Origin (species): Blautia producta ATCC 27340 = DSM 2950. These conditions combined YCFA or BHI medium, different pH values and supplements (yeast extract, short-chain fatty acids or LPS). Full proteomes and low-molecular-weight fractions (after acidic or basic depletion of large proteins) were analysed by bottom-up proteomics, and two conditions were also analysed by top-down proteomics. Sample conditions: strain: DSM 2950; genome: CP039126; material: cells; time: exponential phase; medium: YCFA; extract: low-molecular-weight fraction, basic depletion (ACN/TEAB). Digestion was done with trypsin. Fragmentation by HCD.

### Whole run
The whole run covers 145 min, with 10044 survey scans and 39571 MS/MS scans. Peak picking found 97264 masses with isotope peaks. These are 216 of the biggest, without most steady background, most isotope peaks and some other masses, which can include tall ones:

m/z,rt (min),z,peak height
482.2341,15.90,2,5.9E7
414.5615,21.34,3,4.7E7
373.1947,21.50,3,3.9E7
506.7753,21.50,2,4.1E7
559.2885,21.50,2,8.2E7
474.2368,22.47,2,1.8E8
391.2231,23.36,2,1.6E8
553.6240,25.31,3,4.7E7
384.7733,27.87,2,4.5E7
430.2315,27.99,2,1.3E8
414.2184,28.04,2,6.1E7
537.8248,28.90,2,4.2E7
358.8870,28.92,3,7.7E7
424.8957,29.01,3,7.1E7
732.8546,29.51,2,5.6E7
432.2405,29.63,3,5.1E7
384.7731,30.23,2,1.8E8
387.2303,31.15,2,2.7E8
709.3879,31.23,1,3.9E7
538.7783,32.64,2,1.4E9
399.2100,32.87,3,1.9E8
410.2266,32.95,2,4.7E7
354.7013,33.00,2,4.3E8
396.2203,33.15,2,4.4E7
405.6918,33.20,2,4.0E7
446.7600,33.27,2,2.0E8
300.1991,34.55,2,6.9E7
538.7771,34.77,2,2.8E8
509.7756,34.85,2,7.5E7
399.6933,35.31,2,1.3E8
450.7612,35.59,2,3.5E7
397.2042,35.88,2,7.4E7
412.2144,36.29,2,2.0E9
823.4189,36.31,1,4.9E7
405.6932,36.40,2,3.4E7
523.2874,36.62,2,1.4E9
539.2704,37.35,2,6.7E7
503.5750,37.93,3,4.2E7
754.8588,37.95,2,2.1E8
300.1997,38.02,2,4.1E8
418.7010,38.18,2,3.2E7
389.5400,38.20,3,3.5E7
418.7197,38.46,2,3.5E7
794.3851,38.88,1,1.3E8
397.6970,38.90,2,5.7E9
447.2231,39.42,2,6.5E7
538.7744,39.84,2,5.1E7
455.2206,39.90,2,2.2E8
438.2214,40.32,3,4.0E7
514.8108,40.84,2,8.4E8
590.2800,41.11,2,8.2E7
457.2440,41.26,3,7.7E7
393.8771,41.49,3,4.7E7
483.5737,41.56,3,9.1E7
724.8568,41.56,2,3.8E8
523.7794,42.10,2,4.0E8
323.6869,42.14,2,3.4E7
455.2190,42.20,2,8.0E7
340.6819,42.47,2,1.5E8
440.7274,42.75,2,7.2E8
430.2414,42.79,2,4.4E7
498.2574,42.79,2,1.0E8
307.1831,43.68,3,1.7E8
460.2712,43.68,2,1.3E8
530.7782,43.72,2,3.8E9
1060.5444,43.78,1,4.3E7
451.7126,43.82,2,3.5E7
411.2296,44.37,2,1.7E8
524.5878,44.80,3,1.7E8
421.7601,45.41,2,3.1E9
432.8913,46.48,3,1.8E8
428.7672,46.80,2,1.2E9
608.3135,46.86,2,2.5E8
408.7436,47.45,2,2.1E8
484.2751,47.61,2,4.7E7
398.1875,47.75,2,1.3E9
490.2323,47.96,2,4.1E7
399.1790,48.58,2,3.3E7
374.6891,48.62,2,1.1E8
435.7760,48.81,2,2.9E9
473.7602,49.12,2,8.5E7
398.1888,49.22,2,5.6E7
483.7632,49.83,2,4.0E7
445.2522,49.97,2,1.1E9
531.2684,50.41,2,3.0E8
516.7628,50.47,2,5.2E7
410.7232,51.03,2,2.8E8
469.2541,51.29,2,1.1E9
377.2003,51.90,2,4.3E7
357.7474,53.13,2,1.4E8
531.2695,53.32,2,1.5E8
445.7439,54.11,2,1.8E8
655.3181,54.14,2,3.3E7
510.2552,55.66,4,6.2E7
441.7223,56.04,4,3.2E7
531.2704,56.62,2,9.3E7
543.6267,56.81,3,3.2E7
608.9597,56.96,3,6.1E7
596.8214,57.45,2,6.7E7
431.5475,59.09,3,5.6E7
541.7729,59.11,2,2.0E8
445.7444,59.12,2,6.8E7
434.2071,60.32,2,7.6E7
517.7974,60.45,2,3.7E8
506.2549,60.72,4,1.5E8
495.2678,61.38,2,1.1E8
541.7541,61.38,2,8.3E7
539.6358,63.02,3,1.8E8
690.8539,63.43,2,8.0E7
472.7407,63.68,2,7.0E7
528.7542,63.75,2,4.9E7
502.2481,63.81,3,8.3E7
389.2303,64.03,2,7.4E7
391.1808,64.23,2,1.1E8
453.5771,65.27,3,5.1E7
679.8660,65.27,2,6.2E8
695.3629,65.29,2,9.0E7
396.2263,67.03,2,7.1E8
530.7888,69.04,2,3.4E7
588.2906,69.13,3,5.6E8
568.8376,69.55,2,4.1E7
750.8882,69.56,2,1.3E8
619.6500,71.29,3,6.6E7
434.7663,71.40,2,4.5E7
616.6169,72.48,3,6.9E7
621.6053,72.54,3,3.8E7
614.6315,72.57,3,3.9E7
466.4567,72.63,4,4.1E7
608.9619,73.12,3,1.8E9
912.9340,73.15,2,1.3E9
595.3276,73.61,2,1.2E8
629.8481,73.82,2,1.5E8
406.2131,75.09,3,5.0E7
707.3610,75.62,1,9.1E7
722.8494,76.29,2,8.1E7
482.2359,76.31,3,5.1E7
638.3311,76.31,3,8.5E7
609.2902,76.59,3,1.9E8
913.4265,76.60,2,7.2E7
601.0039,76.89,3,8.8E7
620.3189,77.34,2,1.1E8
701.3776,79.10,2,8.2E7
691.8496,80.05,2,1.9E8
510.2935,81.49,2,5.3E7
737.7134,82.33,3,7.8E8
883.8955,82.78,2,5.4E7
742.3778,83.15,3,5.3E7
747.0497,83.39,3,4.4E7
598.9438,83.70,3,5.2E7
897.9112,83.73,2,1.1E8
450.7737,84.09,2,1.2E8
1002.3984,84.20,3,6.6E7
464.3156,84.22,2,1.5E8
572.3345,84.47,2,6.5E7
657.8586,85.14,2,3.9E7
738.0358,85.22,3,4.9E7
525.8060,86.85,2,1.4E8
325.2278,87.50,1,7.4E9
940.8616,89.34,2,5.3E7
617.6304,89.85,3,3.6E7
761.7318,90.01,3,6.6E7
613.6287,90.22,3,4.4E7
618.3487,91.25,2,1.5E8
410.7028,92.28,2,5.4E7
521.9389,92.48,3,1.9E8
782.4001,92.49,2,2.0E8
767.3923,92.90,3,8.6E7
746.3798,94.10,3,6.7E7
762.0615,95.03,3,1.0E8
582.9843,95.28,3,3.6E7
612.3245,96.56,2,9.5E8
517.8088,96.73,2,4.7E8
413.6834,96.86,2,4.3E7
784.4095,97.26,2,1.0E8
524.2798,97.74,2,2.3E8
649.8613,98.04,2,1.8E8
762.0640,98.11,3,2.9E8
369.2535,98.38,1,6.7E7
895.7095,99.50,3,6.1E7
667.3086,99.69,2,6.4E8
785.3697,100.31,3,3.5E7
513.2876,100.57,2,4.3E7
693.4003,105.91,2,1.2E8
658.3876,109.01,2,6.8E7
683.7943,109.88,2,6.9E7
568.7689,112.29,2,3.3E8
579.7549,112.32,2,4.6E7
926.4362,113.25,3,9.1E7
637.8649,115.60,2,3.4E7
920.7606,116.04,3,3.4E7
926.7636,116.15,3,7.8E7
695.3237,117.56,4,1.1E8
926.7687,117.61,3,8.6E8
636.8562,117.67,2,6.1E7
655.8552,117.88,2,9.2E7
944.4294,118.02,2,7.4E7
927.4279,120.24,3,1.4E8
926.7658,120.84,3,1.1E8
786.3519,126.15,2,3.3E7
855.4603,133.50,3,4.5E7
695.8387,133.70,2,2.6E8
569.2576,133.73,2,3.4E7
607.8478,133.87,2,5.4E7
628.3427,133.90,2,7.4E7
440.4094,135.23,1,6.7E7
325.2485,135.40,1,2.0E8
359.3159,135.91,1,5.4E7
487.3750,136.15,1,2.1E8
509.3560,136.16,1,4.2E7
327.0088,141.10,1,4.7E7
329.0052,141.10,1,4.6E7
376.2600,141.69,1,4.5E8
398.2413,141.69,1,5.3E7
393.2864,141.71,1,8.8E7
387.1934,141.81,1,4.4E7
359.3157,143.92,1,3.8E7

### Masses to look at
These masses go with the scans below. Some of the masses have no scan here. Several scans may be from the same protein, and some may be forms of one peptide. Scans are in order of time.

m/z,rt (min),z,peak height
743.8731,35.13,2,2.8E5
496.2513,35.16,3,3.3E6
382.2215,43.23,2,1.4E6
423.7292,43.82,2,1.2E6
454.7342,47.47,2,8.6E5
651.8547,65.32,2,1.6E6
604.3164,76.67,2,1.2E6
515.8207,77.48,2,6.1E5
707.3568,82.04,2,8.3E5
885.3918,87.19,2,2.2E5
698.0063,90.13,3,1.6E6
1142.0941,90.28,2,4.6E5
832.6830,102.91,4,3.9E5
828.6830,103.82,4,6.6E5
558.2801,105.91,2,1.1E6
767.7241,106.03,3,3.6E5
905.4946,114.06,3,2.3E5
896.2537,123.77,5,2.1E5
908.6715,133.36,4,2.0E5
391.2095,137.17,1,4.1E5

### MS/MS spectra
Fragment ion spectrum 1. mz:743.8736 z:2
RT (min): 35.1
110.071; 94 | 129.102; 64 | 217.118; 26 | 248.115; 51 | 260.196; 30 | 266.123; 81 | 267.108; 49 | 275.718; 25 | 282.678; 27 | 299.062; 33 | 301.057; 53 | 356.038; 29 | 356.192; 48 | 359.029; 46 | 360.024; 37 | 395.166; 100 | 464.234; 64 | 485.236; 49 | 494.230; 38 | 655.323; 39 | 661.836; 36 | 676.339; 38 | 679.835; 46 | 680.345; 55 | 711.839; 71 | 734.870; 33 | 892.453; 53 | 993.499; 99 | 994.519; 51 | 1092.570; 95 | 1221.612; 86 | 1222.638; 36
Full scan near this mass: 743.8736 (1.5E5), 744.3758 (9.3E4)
Interpretation: GAHEVTVETVTSEK (90%)
Source protein: DUF1177 domain-containing protein (GXM18_16020, A0ABX6J9T1)
Assigned peaks: 464.234 (y4) | 892.453 (y8) | 993.499 (y9 +T) | 1092.570 (y10 +V) | 1221.612 (y11 +E) | 679.835 (y12 2+ +H) | 266.123 (b3 +GAH) | 395.166 (b4 +E) | 494.230 (b5 +V) | 129.102 (y1-H2O) | 248.115 (b3-H2O) | 676.339 (b7-H2O) | 734.870 (precursor-H2O 2+) | 267.108 (internal-HE) | 110.071 (imm. H)

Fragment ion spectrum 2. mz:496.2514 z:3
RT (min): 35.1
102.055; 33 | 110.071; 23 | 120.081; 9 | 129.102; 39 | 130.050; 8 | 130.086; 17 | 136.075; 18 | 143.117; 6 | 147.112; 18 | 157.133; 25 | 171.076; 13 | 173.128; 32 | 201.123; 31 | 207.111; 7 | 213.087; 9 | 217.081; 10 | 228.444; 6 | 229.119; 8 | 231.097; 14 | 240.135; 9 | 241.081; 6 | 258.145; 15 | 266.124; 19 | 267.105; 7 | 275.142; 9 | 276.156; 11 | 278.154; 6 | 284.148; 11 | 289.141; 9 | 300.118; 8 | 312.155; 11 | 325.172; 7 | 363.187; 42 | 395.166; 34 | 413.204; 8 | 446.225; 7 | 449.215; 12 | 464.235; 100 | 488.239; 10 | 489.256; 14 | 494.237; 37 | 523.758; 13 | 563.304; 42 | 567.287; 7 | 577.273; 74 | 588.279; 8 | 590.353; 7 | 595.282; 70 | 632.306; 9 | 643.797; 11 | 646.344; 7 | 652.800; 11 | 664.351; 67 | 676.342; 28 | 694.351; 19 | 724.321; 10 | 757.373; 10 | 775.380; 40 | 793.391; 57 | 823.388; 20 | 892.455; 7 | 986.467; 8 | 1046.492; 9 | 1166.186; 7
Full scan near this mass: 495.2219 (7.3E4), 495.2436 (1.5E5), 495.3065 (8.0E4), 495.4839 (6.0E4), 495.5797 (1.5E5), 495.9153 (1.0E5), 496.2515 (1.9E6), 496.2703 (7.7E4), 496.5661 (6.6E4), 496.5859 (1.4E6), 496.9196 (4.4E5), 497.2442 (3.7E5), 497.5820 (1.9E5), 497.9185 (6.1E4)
Same neutral mass as scan 1, in a different charge state and at about the same time. Recurring here: scan 1's b3, b4, b5, y4 and y8.
Interpretation: GAHEVTVETVTSEK (99%)
Source protein: DUF1177 domain-containing protein (GXM18_16020, A0ABX6J9T1)
Assigned peaks: 147.112 (y1 +K) | 276.156 (y2 +E) | 363.187 (y3 +S) | 464.235 (y4 +T) | 563.304 (y5 +V) | 664.351 (y6 +T) | 793.391 (y7 +E) | 892.455 (y8 +V) | 266.124 (b3 +GAH) | 395.166 (b4 +E) | 494.237 (b5 +V) | 595.282 (b6 +T) | 694.351 (b7 +V) | 823.388 (b8 +E) | 129.102 (y1-H2O) | 130.086 (y1-NH3) | 258.145 (y2-H2O) | 446.225 (y4-H2O) | 646.344 (y6-H2O) | 775.380 (y7-H2O) | 577.273 (b6-H2O) | 289.141 (b6-H2O 2+) | 676.342 (b7-H2O) | 567.287 (a6) | 173.128 (internal-VT-CO) | 201.123 (internal-VT) | 213.087 (internal-ET-H2O) | 217.081 (internal-SE) | 229.119 (internal-EV) | 231.097 (internal-ET) | 102.055 (imm. E) | 110.071 (imm. H)

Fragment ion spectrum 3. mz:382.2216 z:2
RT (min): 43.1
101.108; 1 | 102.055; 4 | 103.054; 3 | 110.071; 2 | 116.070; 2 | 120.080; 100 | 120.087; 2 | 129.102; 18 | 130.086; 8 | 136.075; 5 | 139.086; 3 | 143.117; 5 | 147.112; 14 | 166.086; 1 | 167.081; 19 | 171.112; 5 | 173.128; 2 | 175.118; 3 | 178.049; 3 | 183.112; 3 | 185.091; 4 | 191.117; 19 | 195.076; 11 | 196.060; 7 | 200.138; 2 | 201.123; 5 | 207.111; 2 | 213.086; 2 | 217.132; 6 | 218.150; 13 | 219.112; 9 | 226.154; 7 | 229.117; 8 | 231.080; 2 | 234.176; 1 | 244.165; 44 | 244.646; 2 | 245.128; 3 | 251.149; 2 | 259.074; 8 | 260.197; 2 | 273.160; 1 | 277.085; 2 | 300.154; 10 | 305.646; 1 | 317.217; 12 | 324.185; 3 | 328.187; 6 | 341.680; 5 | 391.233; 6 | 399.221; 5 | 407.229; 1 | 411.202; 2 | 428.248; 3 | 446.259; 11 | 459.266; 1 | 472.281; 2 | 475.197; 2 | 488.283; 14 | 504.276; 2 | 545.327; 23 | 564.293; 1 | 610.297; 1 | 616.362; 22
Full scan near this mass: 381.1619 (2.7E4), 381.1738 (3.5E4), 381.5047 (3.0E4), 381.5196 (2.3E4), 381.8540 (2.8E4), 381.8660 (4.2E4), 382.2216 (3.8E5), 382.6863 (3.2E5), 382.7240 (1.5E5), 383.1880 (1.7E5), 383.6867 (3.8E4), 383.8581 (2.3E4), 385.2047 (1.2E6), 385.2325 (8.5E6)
Interpretation: FAVEVAK (99%)
Source protein: DUF1177 domain-containing protein (GXM18_16020, A0ABX6J9T1)
Assigned peaks: 147.112 (y1 +K) | 218.150 (y2 +A) | 317.217 (y3 +V) | 446.259 (y4 +E) | 545.327 (y5 +V) | 616.362 (y6 +A) | 219.112 (b2 +FA) | 129.102 (y1-H2O) | 130.086 (y1-NH3) | 200.138 (y2-H2O) | 201.123 (y2-NH3) | 428.248 (y4-H2O) | 191.117 (a2) | 143.117 (internal-AV-CO) | 171.112 (internal-AV) | 229.117 (internal-VE) | 300.154 (internal-AVE) | 328.187 (internal-VEV) | 399.221 (internal-AVEV) | 101.108 (imm. K) | 102.055 (imm. E) | 120.080 (imm. F)

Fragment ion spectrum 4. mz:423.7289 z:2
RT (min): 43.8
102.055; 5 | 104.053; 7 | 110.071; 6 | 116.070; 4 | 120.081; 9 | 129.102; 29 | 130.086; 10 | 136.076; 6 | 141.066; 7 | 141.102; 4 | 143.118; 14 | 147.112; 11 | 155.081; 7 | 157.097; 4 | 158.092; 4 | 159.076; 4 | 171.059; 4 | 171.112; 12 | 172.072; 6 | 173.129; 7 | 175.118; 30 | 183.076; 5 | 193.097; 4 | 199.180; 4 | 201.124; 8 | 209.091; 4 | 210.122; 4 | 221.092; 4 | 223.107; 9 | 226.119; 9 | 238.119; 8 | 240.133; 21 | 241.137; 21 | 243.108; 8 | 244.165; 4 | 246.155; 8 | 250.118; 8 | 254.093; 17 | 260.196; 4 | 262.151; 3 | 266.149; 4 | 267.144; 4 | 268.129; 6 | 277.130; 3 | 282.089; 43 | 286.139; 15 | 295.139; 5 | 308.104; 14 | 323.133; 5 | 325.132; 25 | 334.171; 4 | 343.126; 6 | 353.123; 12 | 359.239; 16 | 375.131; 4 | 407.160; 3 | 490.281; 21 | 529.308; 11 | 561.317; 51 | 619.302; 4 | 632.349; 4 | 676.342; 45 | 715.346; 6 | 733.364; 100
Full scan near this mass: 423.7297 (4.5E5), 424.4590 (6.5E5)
Interpretation: LGDAMIAR (99%)
Source protein: Carbon monoxide dehydrogenase (cooS1_2, A0ABZ0UG46)
Assigned peaks: 175.118 (y1 +R) | 246.155 (y2 +A) | 359.239 (y3 +I) | 490.281 (y4 +M) | 561.317 (y5 +A) | 676.342 (y6 +D) | 733.364 (y7 +G) | 171.112 (b2 +LG) | 286.139 (b3 +D) | 158.092 (y1-NH3) | 715.346 (y7-H2O) | 268.129 (b3-H2O) | 143.118 (a2) | 375.131 (internal-GDAM) | 104.053 (imm. M)

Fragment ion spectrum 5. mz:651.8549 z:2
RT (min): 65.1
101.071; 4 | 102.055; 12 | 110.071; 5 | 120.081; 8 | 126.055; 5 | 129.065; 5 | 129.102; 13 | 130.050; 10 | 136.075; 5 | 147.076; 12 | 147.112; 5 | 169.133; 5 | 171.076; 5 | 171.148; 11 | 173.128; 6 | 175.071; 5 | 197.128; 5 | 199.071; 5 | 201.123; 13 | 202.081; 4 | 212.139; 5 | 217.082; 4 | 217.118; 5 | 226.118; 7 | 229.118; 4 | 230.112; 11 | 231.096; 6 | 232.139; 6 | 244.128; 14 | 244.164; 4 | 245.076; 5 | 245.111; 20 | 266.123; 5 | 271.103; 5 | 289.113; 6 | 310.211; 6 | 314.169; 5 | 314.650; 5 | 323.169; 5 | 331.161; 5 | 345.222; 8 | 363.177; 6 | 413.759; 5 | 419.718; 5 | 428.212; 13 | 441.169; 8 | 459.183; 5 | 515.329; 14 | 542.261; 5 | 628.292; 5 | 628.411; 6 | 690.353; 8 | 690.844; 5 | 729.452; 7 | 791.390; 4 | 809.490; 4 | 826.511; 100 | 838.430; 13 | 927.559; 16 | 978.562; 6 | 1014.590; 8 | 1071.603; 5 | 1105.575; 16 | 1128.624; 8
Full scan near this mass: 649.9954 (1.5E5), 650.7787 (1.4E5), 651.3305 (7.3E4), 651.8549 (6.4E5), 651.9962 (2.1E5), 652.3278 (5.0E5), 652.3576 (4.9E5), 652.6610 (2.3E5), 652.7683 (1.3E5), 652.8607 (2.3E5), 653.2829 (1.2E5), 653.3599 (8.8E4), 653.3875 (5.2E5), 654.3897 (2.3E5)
Interpretation: SSGGSTPTLGIIGR (99%)
Source protein: DUF1177 domain-containing protein (GXM18_16020, A0ABX6J9T1)
Assigned peaks: 232.139 (y2 +GR) | 345.222 (y3 +I) | 515.329 (y5 +GI) | 628.411 (y6 +L) | 729.452 (y7 +T) | 826.511 (y8 +P) | 413.759 (y8 2+) | 927.559 (y9 +T) | 1014.590 (y10 +S) | 1071.603 (y11 +G) | 1128.624 (y12 +G) | 175.071 (b2 +SS) | 289.113 (b4 +GG) | 809.490 (y8-NH3) | 271.103 (b4-H2O) | 459.183 (b6-H2O) | 147.076 (a2) | 202.081 (internal-SGG)

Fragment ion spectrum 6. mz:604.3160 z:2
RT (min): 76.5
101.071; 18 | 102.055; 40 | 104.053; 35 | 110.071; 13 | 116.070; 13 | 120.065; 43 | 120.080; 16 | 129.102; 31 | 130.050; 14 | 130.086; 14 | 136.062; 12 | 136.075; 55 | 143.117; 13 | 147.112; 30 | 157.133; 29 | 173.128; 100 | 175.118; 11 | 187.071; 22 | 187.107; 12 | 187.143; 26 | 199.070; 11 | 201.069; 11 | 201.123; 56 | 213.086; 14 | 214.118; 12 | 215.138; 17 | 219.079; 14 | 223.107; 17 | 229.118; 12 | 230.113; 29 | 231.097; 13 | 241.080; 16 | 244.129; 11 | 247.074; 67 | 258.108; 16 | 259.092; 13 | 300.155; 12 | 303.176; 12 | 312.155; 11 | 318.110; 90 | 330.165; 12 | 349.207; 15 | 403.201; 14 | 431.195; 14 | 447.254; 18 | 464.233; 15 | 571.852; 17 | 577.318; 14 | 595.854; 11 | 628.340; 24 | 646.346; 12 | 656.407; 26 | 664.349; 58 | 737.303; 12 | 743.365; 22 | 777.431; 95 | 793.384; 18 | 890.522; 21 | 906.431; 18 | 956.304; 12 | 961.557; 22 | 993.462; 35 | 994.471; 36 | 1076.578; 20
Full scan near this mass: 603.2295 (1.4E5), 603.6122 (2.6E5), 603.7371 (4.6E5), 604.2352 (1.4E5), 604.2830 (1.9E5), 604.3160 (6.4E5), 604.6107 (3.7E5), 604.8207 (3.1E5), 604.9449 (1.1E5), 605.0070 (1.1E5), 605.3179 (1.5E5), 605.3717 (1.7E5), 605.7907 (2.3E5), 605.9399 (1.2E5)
Interpretation: MDAIISIDTTK (99%)
Source protein: DUF1177 domain-containing protein (GXM18_16020, A0ABX6J9T1)
Assigned peaks: 147.112 (y1 +K) | 349.207 (y3 +TT) | 464.233 (y4 +D) | 577.318 (y5 +I) | 664.349 (y6 +S) | 777.431 (y7 +I) | 890.522 (y8 +I) | 961.557 (y9 +A) | 1076.578 (y10 +D) | 247.074 (b2 +MD) | 318.110 (b3 +A) | 431.195 (b4 +I) | 129.102 (y1-H2O) | 130.086 (y1-NH3) | 219.079 (a2) | 403.201 (a4) | 300.155 (internal-DAI) | 312.155 (internal-IDT-H2O) | 330.165 (internal-IDT) | 104.053 (imm. M)

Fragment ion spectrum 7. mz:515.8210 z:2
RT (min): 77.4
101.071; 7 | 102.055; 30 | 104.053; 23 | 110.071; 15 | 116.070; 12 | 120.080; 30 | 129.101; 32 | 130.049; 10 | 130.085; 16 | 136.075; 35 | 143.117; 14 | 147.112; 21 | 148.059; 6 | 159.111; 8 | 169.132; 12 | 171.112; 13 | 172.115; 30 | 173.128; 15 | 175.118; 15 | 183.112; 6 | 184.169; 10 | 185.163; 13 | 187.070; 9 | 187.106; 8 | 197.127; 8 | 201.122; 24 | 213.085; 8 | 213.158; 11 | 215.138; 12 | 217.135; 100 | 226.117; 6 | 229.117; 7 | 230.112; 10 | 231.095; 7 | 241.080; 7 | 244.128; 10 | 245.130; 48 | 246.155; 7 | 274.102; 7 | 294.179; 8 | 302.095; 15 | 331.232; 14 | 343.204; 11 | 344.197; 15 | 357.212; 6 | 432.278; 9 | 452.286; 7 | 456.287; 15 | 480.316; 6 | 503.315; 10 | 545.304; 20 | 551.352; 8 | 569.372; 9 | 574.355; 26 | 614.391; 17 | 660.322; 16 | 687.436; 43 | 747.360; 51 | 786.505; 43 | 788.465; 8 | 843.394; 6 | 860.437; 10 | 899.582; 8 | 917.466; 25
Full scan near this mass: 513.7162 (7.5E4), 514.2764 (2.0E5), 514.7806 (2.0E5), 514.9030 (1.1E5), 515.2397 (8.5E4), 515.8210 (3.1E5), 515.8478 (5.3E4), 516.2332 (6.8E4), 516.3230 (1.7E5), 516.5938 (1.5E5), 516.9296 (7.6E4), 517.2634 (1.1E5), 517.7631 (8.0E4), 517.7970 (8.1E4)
Interpretation: MLVLAATLAK (99%)
Source protein: Carbon monoxide dehydrogenase (cooS1_2, A0ABZ0UG46)
Assigned peaks: 147.112 (y1 +K) | 331.232 (y3 +LA) | 432.278 (y4 +T) | 503.315 (y5 +A) | 574.355 (y6 +A) | 687.436 (y7 +L) | 786.505 (y8 +V) | 899.582 (y9 +L) | 245.130 (b2 +ML) | 344.197 (b3 +V) | 129.101 (y1-H2O) | 130.085 (y1-NH3) | 201.122 (y2-NH3) | 217.135 (a2) | 226.117 (internal-AAT-H2O) | 244.128 (internal-AAT) | 357.212 (internal-LAAT) | 104.053 (imm. M)

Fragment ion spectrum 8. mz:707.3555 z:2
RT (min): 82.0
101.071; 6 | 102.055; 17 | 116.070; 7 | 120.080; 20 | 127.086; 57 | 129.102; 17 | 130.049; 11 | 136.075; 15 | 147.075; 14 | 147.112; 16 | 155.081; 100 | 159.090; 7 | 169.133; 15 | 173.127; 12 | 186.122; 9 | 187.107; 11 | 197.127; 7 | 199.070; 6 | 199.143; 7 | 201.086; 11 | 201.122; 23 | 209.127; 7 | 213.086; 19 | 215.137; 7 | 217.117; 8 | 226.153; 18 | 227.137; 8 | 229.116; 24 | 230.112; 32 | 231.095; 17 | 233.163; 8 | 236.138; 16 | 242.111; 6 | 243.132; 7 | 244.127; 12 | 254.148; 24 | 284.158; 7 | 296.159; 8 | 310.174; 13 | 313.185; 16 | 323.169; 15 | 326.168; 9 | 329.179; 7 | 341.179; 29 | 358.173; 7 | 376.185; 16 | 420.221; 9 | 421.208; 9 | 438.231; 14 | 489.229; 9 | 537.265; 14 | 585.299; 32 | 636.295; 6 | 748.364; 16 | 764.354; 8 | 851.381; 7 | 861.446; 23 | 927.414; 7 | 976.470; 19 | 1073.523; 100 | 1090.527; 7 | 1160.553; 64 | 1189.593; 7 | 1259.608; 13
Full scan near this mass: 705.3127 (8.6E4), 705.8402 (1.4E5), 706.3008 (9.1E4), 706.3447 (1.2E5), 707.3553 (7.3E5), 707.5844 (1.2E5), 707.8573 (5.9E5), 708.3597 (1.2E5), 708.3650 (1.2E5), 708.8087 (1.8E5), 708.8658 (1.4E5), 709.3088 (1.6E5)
Interpretation: GPVSPDLYFQYK (99%)
Source protein: DUF4065 domain-containing protein (GXM18_17970, A0ABX6JAQ4)
Assigned peaks: 147.112 (y1 +K) | 310.174 (y2 +Y) | 585.299 (y4 +FQ) | 748.364 (y5 +Y) | 861.446 (y6 +L) | 1073.523 (y8 +PD) | 537.265 (y8 2+) | 1160.553 (y9 +S) | 155.081 (b2 +GP) | 254.148 (b3 +V) | 341.179 (b4 +S) | 438.231 (b5 +P) | 976.470 (b9) | 129.102 (y1-H2O) | 421.208 (y3-NH3) | 236.138 (b3-H2O) | 323.169 (b4-H2O) | 420.221 (b5-H2O) | 127.086 (a2) | 226.153 (a3) | 313.185 (a4) | 169.133 (internal-PV-CO) | 187.107 (internal-VS) | 197.127 (internal-PV) | 201.122 (internal-DL-CO) | 213.086 (internal-PD) | 229.116 (internal-DL) | 284.158 (internal-PVS) | 326.168 (internal-PDL) | 489.229 (internal-PDLY) | 636.295 (internal-PDLYF) | 764.354 (internal-PDLYFQ) | 101.071 (imm. Q) | 120.080 (imm. F) | 136.075 (imm. Y)

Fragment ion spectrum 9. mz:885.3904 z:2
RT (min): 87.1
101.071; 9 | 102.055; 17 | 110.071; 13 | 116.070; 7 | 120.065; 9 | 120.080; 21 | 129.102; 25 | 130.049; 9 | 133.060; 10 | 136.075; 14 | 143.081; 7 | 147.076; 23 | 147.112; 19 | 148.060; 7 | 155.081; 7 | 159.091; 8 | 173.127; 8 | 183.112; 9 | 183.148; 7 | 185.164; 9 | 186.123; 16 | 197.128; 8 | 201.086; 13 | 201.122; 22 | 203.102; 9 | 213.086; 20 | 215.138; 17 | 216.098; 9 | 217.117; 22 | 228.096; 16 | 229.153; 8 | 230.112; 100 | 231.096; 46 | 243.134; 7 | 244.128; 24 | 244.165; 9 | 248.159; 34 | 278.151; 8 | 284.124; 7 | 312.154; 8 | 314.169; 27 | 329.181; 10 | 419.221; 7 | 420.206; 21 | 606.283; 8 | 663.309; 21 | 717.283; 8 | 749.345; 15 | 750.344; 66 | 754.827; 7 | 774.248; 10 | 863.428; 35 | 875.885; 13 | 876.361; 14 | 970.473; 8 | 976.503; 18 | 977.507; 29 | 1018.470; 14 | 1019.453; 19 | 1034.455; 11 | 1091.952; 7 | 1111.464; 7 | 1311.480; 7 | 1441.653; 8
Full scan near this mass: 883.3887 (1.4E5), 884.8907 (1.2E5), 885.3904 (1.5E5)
Interpretation: SCAAAGTECLISGWGN[+0.9840]TK (90%)
Source protein: Trypsin (P00761, Sus scrofa), a common contaminant
Assigned peaks: 147.112 (y1 +K) | 248.159 (y2 +T) | 420.206 (y4 +GN[+0.9840]) | 606.283 (y5 +W) | 663.309 (y6 +G) | 750.344 (y7 +S) | 863.428 (y8 +I) | 976.503 (y9 +L) | 129.102 (y1-H2O) | 230.112 (internal-AGT) | 102.055 (imm. E) | 159.091 (imm. W)

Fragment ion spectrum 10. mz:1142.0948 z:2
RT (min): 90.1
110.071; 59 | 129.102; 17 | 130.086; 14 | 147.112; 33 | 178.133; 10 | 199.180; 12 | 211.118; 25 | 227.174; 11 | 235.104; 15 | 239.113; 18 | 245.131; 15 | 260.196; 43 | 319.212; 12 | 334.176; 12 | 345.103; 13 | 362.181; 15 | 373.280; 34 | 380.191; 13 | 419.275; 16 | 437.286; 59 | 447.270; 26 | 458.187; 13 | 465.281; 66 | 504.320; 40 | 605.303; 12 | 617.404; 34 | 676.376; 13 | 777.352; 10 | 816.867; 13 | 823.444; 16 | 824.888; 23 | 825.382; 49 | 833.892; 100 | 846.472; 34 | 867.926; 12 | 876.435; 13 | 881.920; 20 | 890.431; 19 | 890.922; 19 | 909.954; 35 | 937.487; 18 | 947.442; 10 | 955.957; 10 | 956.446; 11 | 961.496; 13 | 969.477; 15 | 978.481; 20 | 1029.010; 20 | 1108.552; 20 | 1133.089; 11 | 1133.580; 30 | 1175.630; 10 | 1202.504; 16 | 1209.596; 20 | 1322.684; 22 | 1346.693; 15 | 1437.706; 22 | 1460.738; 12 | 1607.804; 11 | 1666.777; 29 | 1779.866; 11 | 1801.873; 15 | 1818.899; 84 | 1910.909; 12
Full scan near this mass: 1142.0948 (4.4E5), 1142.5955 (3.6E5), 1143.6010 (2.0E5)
Interpretation: IITHPNFNGNTLDNDIMLIK (99%)
Source protein: Trypsin (P00761, Sus scrofa), a common contaminant
Assigned peaks: 147.112 (y1 +K) | 260.196 (y2 +I) | 373.280 (y3 +L) | 504.320 (y4 +M) | 617.404 (y5 +I) | 846.472 (y7 +ND) | 961.496 (y8 +D) | 1175.630 (y10 +TL) | 1346.693 (y12 +GN) | 1460.738 (y13 +N) | 1607.804 (y14 +F) | 1818.899 (y16 +PN) | 909.954 (y16 2+) | 978.481 (y17 2+ +H) | 1029.010 (y18 2+ +T) | 227.174 (b2 +II) | 465.281 (b4 +TH) | 676.376 (b6 +PN) | 823.444 (b7 +F) | 937.487 (b8 +N) | 1108.552 (b10 +GN) | 1209.596 (b11 +T) | 605.303 (b11 2+) | 1322.684 (b12 +L) | 1437.706 (b13 +D) | 1666.777 (b15 +ND) | 833.892 (b15 2+) | 1779.866 (b16 +I) | 890.431 (b16 2+) | 1910.909 (b17 +M) | 955.957 (b17 2+) | 129.102 (y1-H2O) | 130.086 (y1-NH3) | 1801.873 (y16-NH3) | 969.477 (y17-H2O 2+) | 447.270 (b4-H2O) | 824.888 (b15-H2O 2+) | 825.382 (b15-NH3 2+) | 881.920 (b16-NH3 2+) | 947.442 (b17-NH3 2+) | 199.180 (a2) | 437.286 (a4) | 1133.089 (precursor-H2O 2+) | 1133.580 (precursor-NH3 2+) | 211.118 (internal-TH-CO) | 239.113 (internal-TH) | 245.131 (internal-IM) | 345.103 (internal-DND) | 458.187 (internal-LDND) | 110.071 (imm. H)

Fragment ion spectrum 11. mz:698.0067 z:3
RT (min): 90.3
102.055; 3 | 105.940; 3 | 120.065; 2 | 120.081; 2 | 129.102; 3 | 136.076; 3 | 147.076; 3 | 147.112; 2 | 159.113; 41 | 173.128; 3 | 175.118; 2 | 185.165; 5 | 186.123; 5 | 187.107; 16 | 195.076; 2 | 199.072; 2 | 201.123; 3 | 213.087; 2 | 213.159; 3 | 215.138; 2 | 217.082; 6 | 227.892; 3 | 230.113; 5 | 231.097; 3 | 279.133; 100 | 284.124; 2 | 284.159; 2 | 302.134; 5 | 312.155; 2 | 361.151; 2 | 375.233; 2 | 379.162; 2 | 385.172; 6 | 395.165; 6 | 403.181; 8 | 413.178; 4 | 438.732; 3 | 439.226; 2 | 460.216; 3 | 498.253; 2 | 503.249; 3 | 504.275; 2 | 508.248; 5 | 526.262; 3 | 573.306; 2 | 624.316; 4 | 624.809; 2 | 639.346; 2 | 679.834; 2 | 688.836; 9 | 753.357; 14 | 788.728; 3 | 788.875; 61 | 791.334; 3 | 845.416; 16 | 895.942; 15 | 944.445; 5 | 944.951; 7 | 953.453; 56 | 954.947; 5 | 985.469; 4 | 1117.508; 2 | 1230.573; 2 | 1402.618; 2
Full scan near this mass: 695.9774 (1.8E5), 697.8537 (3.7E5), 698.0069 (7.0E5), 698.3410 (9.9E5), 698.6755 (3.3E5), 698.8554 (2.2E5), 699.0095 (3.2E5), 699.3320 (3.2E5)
Interpretation: SVDTIAEELEESREEISR (99%)
Source protein: Transposase (putative) YhgA-like domain-containing protein (GXM18_16450, A0ABX6JDQ0)
Assigned peaks: 175.118 (y1 +R) | 375.233 (y3 +IS) | 504.275 (y4 +E) | 438.732 (y7 2+ +SRE) | 503.249 (y8 2+ +E) | 624.316 (y10 2+ +LE) | 688.836 (y11 2+ +E) | 753.357 (y12 2+ +E) | 788.875 (y13 2+ +A) | 845.416 (y14 2+ +I) | 895.942 (y15 2+ +T) | 953.453 (y16 2+ +D) | 187.107 (b2 +SV) | 302.134 (b3 +D) | 403.181 (b4 +T) | 1117.508 (y9-NH3) | 679.834 (y11-H2O 2+) | 944.445 (y16-H2O 2+) | 284.124 (b3-H2O) | 385.172 (b4-H2O) | 498.253 (b5-H2O) | 159.113 (a2) | 173.128 (internal-IS-CO) | 199.072 (internal-DT-H2O) | 201.123 (internal-IS) | 215.138 (internal-TI) | 217.082 (internal-DT) | 102.055 (imm. E) | 944.951 (y16-H2O 2+ isotope)

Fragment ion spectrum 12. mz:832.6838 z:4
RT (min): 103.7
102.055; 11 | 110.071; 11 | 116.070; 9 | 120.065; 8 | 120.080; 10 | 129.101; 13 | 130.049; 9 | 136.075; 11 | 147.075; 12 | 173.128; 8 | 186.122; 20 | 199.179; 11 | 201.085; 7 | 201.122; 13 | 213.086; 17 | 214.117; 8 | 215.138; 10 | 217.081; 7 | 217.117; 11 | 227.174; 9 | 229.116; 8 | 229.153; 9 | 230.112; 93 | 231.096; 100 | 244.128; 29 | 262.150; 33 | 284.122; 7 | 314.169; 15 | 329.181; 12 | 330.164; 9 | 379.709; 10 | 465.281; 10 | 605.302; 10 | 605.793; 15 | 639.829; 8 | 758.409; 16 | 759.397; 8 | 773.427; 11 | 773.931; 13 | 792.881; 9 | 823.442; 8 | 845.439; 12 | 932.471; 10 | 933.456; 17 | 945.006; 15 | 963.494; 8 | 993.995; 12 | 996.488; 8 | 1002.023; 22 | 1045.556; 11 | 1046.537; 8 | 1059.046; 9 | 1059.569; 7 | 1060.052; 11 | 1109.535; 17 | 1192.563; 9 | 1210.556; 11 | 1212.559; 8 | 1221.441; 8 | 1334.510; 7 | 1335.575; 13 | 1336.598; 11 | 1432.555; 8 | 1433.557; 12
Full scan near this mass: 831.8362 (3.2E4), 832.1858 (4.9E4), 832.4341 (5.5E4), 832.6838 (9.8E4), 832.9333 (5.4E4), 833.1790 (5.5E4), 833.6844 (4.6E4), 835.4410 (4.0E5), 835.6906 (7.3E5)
Interpretation: IITHPNFN(deam)GNTLDNDIM(ox)LIKLSSPATLNSR as its M+1 isotope (90%)
Source protein: Trypsin (P00761, Sus scrofa), a common contaminant
Assigned peaks: 262.150 (y2 +SR) | 758.409 (y7) | 379.709 (y7 2+) | 845.439 (y8 +S) | 932.471 (y9 +S) | 1045.556 (y10 +L) | 773.931 (y14 2+) | 945.006 (y17 2+ +NDI) | 227.174 (b2 +II) | 465.281 (b4 +TH) | 823.442 (b7 +PNF) | 1109.535 (b10 +N(deam)GN) | 605.793 (b11 2+ +T) | 1192.563 (b11-H2O) | 199.179 (a2) | 329.181 (internal-NTL) | 330.164 (internal-TLD) | 110.071 (imm. H) | 120.080 (imm. F)

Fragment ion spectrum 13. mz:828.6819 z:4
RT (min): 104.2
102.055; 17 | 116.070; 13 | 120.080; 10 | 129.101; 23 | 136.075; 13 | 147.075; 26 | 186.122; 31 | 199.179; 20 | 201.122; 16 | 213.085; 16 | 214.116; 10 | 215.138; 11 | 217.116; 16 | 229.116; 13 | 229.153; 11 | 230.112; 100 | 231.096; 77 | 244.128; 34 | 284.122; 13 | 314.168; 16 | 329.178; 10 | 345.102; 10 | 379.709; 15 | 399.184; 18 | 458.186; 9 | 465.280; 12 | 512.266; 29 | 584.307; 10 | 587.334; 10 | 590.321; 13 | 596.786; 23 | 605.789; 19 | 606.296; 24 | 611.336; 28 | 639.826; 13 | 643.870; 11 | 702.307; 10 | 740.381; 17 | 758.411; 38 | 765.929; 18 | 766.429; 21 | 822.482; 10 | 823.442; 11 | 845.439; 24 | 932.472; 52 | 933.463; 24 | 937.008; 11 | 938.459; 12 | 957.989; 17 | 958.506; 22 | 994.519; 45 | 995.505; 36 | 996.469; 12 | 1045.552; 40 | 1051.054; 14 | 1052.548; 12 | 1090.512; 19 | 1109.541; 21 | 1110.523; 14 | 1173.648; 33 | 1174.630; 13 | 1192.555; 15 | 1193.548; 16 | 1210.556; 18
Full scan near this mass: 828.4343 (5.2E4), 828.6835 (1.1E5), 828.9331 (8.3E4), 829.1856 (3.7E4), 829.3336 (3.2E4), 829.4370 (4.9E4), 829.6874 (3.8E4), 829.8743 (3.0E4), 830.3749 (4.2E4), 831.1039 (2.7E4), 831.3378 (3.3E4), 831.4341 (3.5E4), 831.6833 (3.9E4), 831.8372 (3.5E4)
Interpretation: IITHPNFN(deam)GNTLDNDIMLIKLSSPATLNSR as its M+1 isotope (85%); or none of these (15%)
Source protein: Trypsin (P00761, Sus scrofa), a common contaminant
Assigned peaks: 590.321 (y5) | 758.411 (y7 +PA) | 379.709 (y7 2+) | 845.439 (y8 +S) | 932.472 (y9 +S) | 1045.552 (y10 +L) | 1173.648 (y11 +K) | 587.334 (y11 2+) | 643.870 (y12 2+ +I) | 765.929 (y14 2+ +ML) | 822.482 (y15 2+ +I) | 937.008 (y17 2+ +ND) | 994.519 (y18 2+ +D) | 1051.054 (y19 2+ +L) | 465.280 (b4) | 823.442 (b7 +PNF) | 938.459 (b8 +N(deam)) | 995.505 (b9 +G) | 1109.541 (b10 +N) | 1210.556 (b11 +T) | 605.789 (b11 2+) | 1192.555 (b11-H2O) | 1193.548 (b11-NH3) | 596.786 (b11-H2O 2+) | 199.179 (a2) | 329.178 (internal-NTL) | 345.102 (internal-DND) | 458.186 (internal-LDND) | 120.080 (imm. F) | 606.296 (b11 2+ isotope) | 766.429 (y14 2+ isotope)

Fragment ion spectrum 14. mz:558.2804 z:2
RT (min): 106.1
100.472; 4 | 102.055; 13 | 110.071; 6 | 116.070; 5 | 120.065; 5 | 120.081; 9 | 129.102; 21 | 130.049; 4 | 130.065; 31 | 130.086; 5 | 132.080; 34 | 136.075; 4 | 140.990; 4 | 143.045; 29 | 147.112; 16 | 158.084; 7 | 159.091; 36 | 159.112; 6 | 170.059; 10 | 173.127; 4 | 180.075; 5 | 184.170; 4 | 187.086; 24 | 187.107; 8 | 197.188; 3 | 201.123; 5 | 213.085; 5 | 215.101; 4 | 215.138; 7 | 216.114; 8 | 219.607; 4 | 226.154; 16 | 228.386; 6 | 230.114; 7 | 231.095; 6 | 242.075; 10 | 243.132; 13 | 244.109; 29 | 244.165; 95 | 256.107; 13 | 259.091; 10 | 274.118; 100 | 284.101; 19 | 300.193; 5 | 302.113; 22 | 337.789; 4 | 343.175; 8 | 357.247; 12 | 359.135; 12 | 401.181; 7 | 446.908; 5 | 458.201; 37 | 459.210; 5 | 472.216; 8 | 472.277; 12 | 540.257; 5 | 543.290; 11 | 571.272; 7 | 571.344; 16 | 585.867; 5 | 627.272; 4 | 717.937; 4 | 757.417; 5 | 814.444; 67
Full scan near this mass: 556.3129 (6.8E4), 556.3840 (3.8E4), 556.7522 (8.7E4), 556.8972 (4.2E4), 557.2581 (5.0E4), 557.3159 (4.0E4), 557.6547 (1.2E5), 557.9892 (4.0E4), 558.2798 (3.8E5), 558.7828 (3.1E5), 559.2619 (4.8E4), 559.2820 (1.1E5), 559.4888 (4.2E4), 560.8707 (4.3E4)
Interpretation: DWGWVDIPK (99%)
Source protein: DUF4065 domain-containing protein (GXM18_17970, A0ABX6JAQ4)
Assigned peaks: 147.112 (y1 +K) | 244.165 (y2 +P) | 357.247 (y3 +I) | 472.277 (y4 +D) | 571.344 (y5 +V) | 757.417 (y6 +W) | 814.444 (y7 +G) | 302.113 (b2 +DW) | 359.135 (b3 +G) | 129.102 (y1-H2O) | 130.086 (y1-NH3) | 226.154 (y2-H2O) | 284.101 (b2-H2O) | 274.118 (a2) | 187.107 (internal-VD-CO) | 215.101 (internal-VD) | 216.114 (internal-WG-CO) | 244.109 (internal-WG) | 343.175 (internal-GWV) | 401.181 (internal-WVD) | 458.201 (internal-GWVD) | 159.091 (imm. W)

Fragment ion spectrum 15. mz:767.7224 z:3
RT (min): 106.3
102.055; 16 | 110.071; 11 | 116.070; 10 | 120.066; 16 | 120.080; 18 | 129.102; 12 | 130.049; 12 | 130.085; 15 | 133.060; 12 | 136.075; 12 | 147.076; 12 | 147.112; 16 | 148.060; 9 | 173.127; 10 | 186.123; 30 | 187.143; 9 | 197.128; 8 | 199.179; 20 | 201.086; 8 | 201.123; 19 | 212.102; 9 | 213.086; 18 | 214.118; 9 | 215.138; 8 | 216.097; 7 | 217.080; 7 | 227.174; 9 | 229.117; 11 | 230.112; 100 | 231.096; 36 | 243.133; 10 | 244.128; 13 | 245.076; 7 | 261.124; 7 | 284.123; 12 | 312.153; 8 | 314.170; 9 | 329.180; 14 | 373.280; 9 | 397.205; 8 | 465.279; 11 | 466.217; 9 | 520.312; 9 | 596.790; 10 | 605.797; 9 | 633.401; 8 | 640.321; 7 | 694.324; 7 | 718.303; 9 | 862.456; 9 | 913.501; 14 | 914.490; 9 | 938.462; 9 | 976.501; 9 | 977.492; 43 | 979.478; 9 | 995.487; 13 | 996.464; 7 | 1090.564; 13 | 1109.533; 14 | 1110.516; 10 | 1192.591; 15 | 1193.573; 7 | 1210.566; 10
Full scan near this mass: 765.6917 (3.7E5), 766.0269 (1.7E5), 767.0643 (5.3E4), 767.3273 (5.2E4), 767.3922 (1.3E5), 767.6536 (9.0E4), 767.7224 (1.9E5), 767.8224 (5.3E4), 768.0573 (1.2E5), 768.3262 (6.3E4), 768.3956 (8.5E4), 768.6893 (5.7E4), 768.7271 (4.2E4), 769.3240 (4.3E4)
Interpretation: none found

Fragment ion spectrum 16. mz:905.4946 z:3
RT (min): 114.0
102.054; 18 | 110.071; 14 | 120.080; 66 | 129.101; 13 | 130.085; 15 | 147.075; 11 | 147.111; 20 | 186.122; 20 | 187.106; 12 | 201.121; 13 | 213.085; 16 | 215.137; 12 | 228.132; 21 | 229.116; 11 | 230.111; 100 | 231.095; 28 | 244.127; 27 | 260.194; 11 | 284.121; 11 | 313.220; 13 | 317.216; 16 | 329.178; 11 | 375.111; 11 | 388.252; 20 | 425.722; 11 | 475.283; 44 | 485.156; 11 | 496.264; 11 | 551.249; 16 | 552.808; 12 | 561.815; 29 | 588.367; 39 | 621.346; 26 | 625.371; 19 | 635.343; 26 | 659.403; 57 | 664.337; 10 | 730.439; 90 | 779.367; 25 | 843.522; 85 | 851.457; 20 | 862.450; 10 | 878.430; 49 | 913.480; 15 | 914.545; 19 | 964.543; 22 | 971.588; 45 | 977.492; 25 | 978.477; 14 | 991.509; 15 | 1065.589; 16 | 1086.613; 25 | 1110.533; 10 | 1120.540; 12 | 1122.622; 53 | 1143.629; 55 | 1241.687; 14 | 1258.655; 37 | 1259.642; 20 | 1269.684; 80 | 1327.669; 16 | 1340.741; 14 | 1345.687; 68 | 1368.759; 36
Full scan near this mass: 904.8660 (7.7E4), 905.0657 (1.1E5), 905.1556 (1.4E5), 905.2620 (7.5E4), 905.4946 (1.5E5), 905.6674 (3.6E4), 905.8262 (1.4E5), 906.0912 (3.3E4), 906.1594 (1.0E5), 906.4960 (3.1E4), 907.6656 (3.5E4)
Interpretation: LGGLGARPELTGFVSDGDGALAALSAGLK as its M+1 isotope (99%)
Source protein: DUF1177 domain-containing protein (GXM18_16020, A0ABX6J9T1)
Assigned peaks: 147.111 (y1 +K) | 260.194 (y2 +L) | 317.216 (y3 +G) | 388.252 (y4 +A) | 475.283 (y5 +S) | 588.367 (y6 +L) | 659.403 (y7 +A) | 730.439 (y8 +A) | 843.522 (y9 +L) | 971.588 (y11 +GA) | 1086.613 (y12 +D) | 1143.629 (y13 +G) | 1258.655 (y14 +D) | 1345.687 (y15 +S) | 228.132 (b3 +LGG) | 625.371 (b7) | 851.457 (b9 +PE) | 964.543 (b10 +L) | 1065.589 (b11 +T) | 1122.622 (b12 +G) | 561.815 (b12 2+) | 1269.684 (b13 +F) | 635.343 (b13 2+) | 1368.759 (b14 +V) | 129.101 (y1-H2O) | 130.085 (y1-NH3) | 1327.669 (y15-H2O) | 664.337 (y15-H2O 2+) | 552.808 (b12-H2O 2+) | 1241.687 (a13) | 187.106 (internal-VS) | 201.121 (internal-LS) | 215.137 (internal-LT) | 329.178 (internal-LSAG) | 375.111 (internal-SDGD) | 102.054 (imm. E) | 120.080 (imm. F)

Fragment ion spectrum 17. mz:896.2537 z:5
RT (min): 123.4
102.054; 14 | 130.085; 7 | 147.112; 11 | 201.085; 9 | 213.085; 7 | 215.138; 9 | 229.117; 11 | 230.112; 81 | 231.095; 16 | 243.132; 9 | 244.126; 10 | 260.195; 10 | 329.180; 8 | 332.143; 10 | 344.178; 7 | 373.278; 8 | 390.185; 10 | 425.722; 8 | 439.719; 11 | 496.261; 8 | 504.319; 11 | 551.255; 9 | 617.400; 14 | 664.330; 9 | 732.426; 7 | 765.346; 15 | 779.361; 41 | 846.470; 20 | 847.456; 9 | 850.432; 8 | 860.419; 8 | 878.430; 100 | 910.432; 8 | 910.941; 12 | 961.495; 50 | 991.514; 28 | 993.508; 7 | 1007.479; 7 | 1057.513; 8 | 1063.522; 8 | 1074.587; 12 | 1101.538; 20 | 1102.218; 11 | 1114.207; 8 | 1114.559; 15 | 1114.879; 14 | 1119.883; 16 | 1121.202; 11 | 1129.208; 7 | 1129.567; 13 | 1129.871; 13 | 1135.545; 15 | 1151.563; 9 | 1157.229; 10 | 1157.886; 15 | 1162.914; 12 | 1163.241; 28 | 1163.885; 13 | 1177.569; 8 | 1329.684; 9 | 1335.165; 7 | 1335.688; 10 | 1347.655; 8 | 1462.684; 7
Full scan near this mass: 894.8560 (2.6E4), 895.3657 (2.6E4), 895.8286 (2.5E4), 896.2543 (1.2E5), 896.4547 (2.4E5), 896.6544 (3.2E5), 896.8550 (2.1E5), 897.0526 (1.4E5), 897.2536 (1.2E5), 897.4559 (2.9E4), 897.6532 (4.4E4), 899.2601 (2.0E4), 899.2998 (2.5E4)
Relative to scan 10, this peptide measures about 2194.06 Da heavier. The peaks in common include that scan's y1, y2, y3, y4, y5, y7 and y8.
Interpretation: LGEHNIDVLEGNEQFINAAKIITHPNFN(deam)GN(deam)TLDNDIMLIK (70%); or LGEHNIDVLEGNEQFINAAKIITHPN(deam)FN(deam)GNTLDNDIMLIK (10%); or none of these (20%)
Localization is not certain.
Source protein: Trypsin (P00761, Sus scrofa), a common contaminant, if the peptide is right
Assigned peaks, taking the likeliest candidate: 147.112 (y1 +K) | 260.195 (y2 +I) | 373.278 (y3 +L) | 504.319 (y4 +M) | 617.400 (y5 +I) | 732.426 (y6 +D) | 846.470 (y7 +N) | 961.495 (y8 +D) | 1074.587 (y9 +L) | 1462.684 (y13) | 910.941 (y16 2+ +PNF) | 1335.165 (y24 2+) | 1119.883 (y30 3+) | 1162.914 (y31 3+ +E) | 1347.655 (y36 3+) | 551.255 (b5) | 664.330 (b6 +I) | 779.361 (b7 +D) | 390.185 (b7 2+) | 878.430 (b8 +V) | 439.719 (b8 2+) | 991.514 (b9 +L) | 496.261 (b9 2+) | 1177.569 (b11 +EG) | 1101.538 (b30 3+) | 130.085 (y1-NH3) | 1329.684 (y12-H2O) | 860.419 (b8-H2O) | 850.432 (a8) | 215.138 (internal-IT) | 229.117 (internal-ID) | 243.132 (internal-LE) | 102.054 (imm. E) | 1163.241 (y31 3+ isotope)

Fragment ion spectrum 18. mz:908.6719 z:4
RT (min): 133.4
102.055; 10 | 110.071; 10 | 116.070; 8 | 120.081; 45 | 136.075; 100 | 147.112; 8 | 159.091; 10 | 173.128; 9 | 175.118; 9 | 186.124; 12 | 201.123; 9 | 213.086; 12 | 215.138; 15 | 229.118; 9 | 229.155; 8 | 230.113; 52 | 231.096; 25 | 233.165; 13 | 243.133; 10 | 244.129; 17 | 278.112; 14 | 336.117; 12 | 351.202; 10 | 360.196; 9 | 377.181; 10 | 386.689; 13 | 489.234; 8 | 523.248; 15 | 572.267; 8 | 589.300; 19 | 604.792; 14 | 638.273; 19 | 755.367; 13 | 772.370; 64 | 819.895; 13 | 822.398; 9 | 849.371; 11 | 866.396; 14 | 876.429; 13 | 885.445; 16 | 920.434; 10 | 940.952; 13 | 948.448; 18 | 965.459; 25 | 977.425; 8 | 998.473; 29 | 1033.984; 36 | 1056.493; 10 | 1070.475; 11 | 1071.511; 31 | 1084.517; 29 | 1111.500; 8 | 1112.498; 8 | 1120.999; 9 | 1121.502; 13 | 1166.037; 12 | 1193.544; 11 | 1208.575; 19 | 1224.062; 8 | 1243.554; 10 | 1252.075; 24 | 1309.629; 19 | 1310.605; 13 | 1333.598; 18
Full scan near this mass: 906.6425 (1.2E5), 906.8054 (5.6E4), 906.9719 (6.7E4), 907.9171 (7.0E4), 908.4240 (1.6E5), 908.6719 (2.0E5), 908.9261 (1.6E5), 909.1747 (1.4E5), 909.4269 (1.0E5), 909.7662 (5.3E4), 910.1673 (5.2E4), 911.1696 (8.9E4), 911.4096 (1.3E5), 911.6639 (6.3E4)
Interpretation: FLDNVYNVYGDYTADELESLTHGELPWENAR as its M+1 isotope (99%)
Source protein: DUF4065 domain-containing protein (GXM18_17970, A0ABX6JAQ4)
Assigned peaks: 175.118 (y1 +R) | 360.196 (y3 +NA) | 489.234 (y4 +E) | 772.370 (y6 +PW) | 386.689 (y6 2+) | 885.445 (y7 +L) | 1071.511 (y9 +GE) | 1208.575 (y10 +H) | 604.792 (y10 2+) | 1309.629 (y11 +T) | 755.367 (y13 2+ +SL) | 819.895 (y14 2+ +E) | 876.429 (y15 2+ +L) | 940.952 (y16 2+ +E) | 998.473 (y17 2+ +D) | 1033.984 (y18 2+ +A) | 1084.517 (y19 2+ +T) | 1166.037 (y20 2+ +Y) | 1252.075 (y22 2+ +GD) | 1333.598 (y23 2+ +Y) | 589.300 (b5) | 866.396 (b7 +YN) | 965.459 (b8 +V) | 1243.554 (y22-NH3 2+) | 572.267 (b5-NH3) | 849.371 (b7-NH3) | 948.448 (b8-NH3) | 1111.500 (b9-NH3) | 233.165 (a2) | 173.128 (internal-SL-CO) | 201.123 (internal-SL) | 215.138 (internal-LT) | 229.118 (internal-LD) | 243.133 (internal-EL) | 278.112 (internal-YN) | 336.117 (internal-YGD) | 377.181 (internal-NVY) | 102.055 (imm. E) | 110.071 (imm. H) | 120.081 (imm. F) | 136.075 (imm. Y) | 159.091 (imm. W) | 1112.498 (b9-NH3 isotope)

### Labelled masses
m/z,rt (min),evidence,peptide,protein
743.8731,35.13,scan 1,GAHEVTVETVTSEK,DUF1177 domain-containing protein (A0ABX6J9T1)
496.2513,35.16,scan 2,GAHEVTVETVTSEK,DUF1177 domain-containing protein (A0ABX6J9T1)
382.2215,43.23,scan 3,FAVEVAK,DUF1177 domain-containing protein (A0ABX6J9T1)
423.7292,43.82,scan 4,LGDAMIAR,Carbon monoxide dehydrogenase (A0ABZ0UG46)
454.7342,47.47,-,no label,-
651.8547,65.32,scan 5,SSGGSTPTLGIIGR,DUF1177 domain-containing protein (A0ABX6J9T1)
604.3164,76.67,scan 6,MDAIISIDTTK,DUF1177 domain-containing protein (A0ABX6J9T1)
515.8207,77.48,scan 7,MLVLAATLAK,Carbon monoxide dehydrogenase (A0ABZ0UG46)
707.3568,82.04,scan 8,GPVSPDLYFQYK,DUF4065 domain-containing protein (A0ABX6JAQ4)
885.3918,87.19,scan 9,SCAAAGTECLISGWGN[+0.9840]TK,"Trypsin (P00761) of Sus scrofa, a contaminant"
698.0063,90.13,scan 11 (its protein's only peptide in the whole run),SVDTIAEELEESREEISR,Transposase (putative) YhgA-like domain-containing protein (A0ABX6JDQ0) (rests on one peptide)
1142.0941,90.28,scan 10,IITHPNFNGNTLDNDIMLIK,"Trypsin (P00761) of Sus scrofa, a contaminant"
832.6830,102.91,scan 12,IITHPNFN(deam)GNTLDNDIM(ox)LIKLSSPATLNSR as its M+1 isotope,"Trypsin (P00761) of Sus scrofa, a contaminant"
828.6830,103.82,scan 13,IITHPNFN(deam)GNTLDNDIMLIKLSSPATLNSR as its M+1 isotope,"Trypsin (P00761) of Sus scrofa, a contaminant"
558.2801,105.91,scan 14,DWGWVDIPK,DUF4065 domain-containing protein (A0ABX6JAQ4)
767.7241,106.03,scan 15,no label,-
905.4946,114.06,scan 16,LGGLGARPELTGFVSDGDGALAALSAGLK as its M+1 isotope,DUF1177 domain-containing protein (A0ABX6J9T1)
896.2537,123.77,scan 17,LGEHNIDVLEGNEQFINAAKIITHPNFN(deam)GN(deam)TLDNDIMLIK (uncertain),"Trypsin (P00761) of Sus scrofa, a contaminant, if the peptide is right"
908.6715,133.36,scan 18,FLDNVYNVYGDYTADELESLTHGELPWENAR as its M+1 isotope,DUF4065 domain-containing protein (A0ABX6JAQ4)
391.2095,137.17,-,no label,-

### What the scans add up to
- Scans 1, 2, 3, 5, 6 and 16: 5 peptides of DUF1177 domain-containing protein (GXM18_16020, A0ABX6J9T1). These scans cover residues 31-44, 61-103, 157-167 and 271-277 of its 310 residues.
- Scans 4 and 7: 2 peptides of Carbon monoxide dehydrogenase (cooS1_2, A0ABZ0UG46). These scans cover residues 528-537 and 613-620 of its 630 residues.
- Scans 8, 14 and 18: 3 peptides of DUF4065 domain-containing protein (GXM18_17970, A0ABX6JAQ4). These scans cover residues 52-72 and 86-116 of its 147 residues.
- Scans 9, 10, 12 and 13: 3 peptides of Trypsin (P00761, Sus scrofa), a common contaminant. These scans cover residues 78-107 and 116-133 of its 231 residues. Scan 17 may belong here too.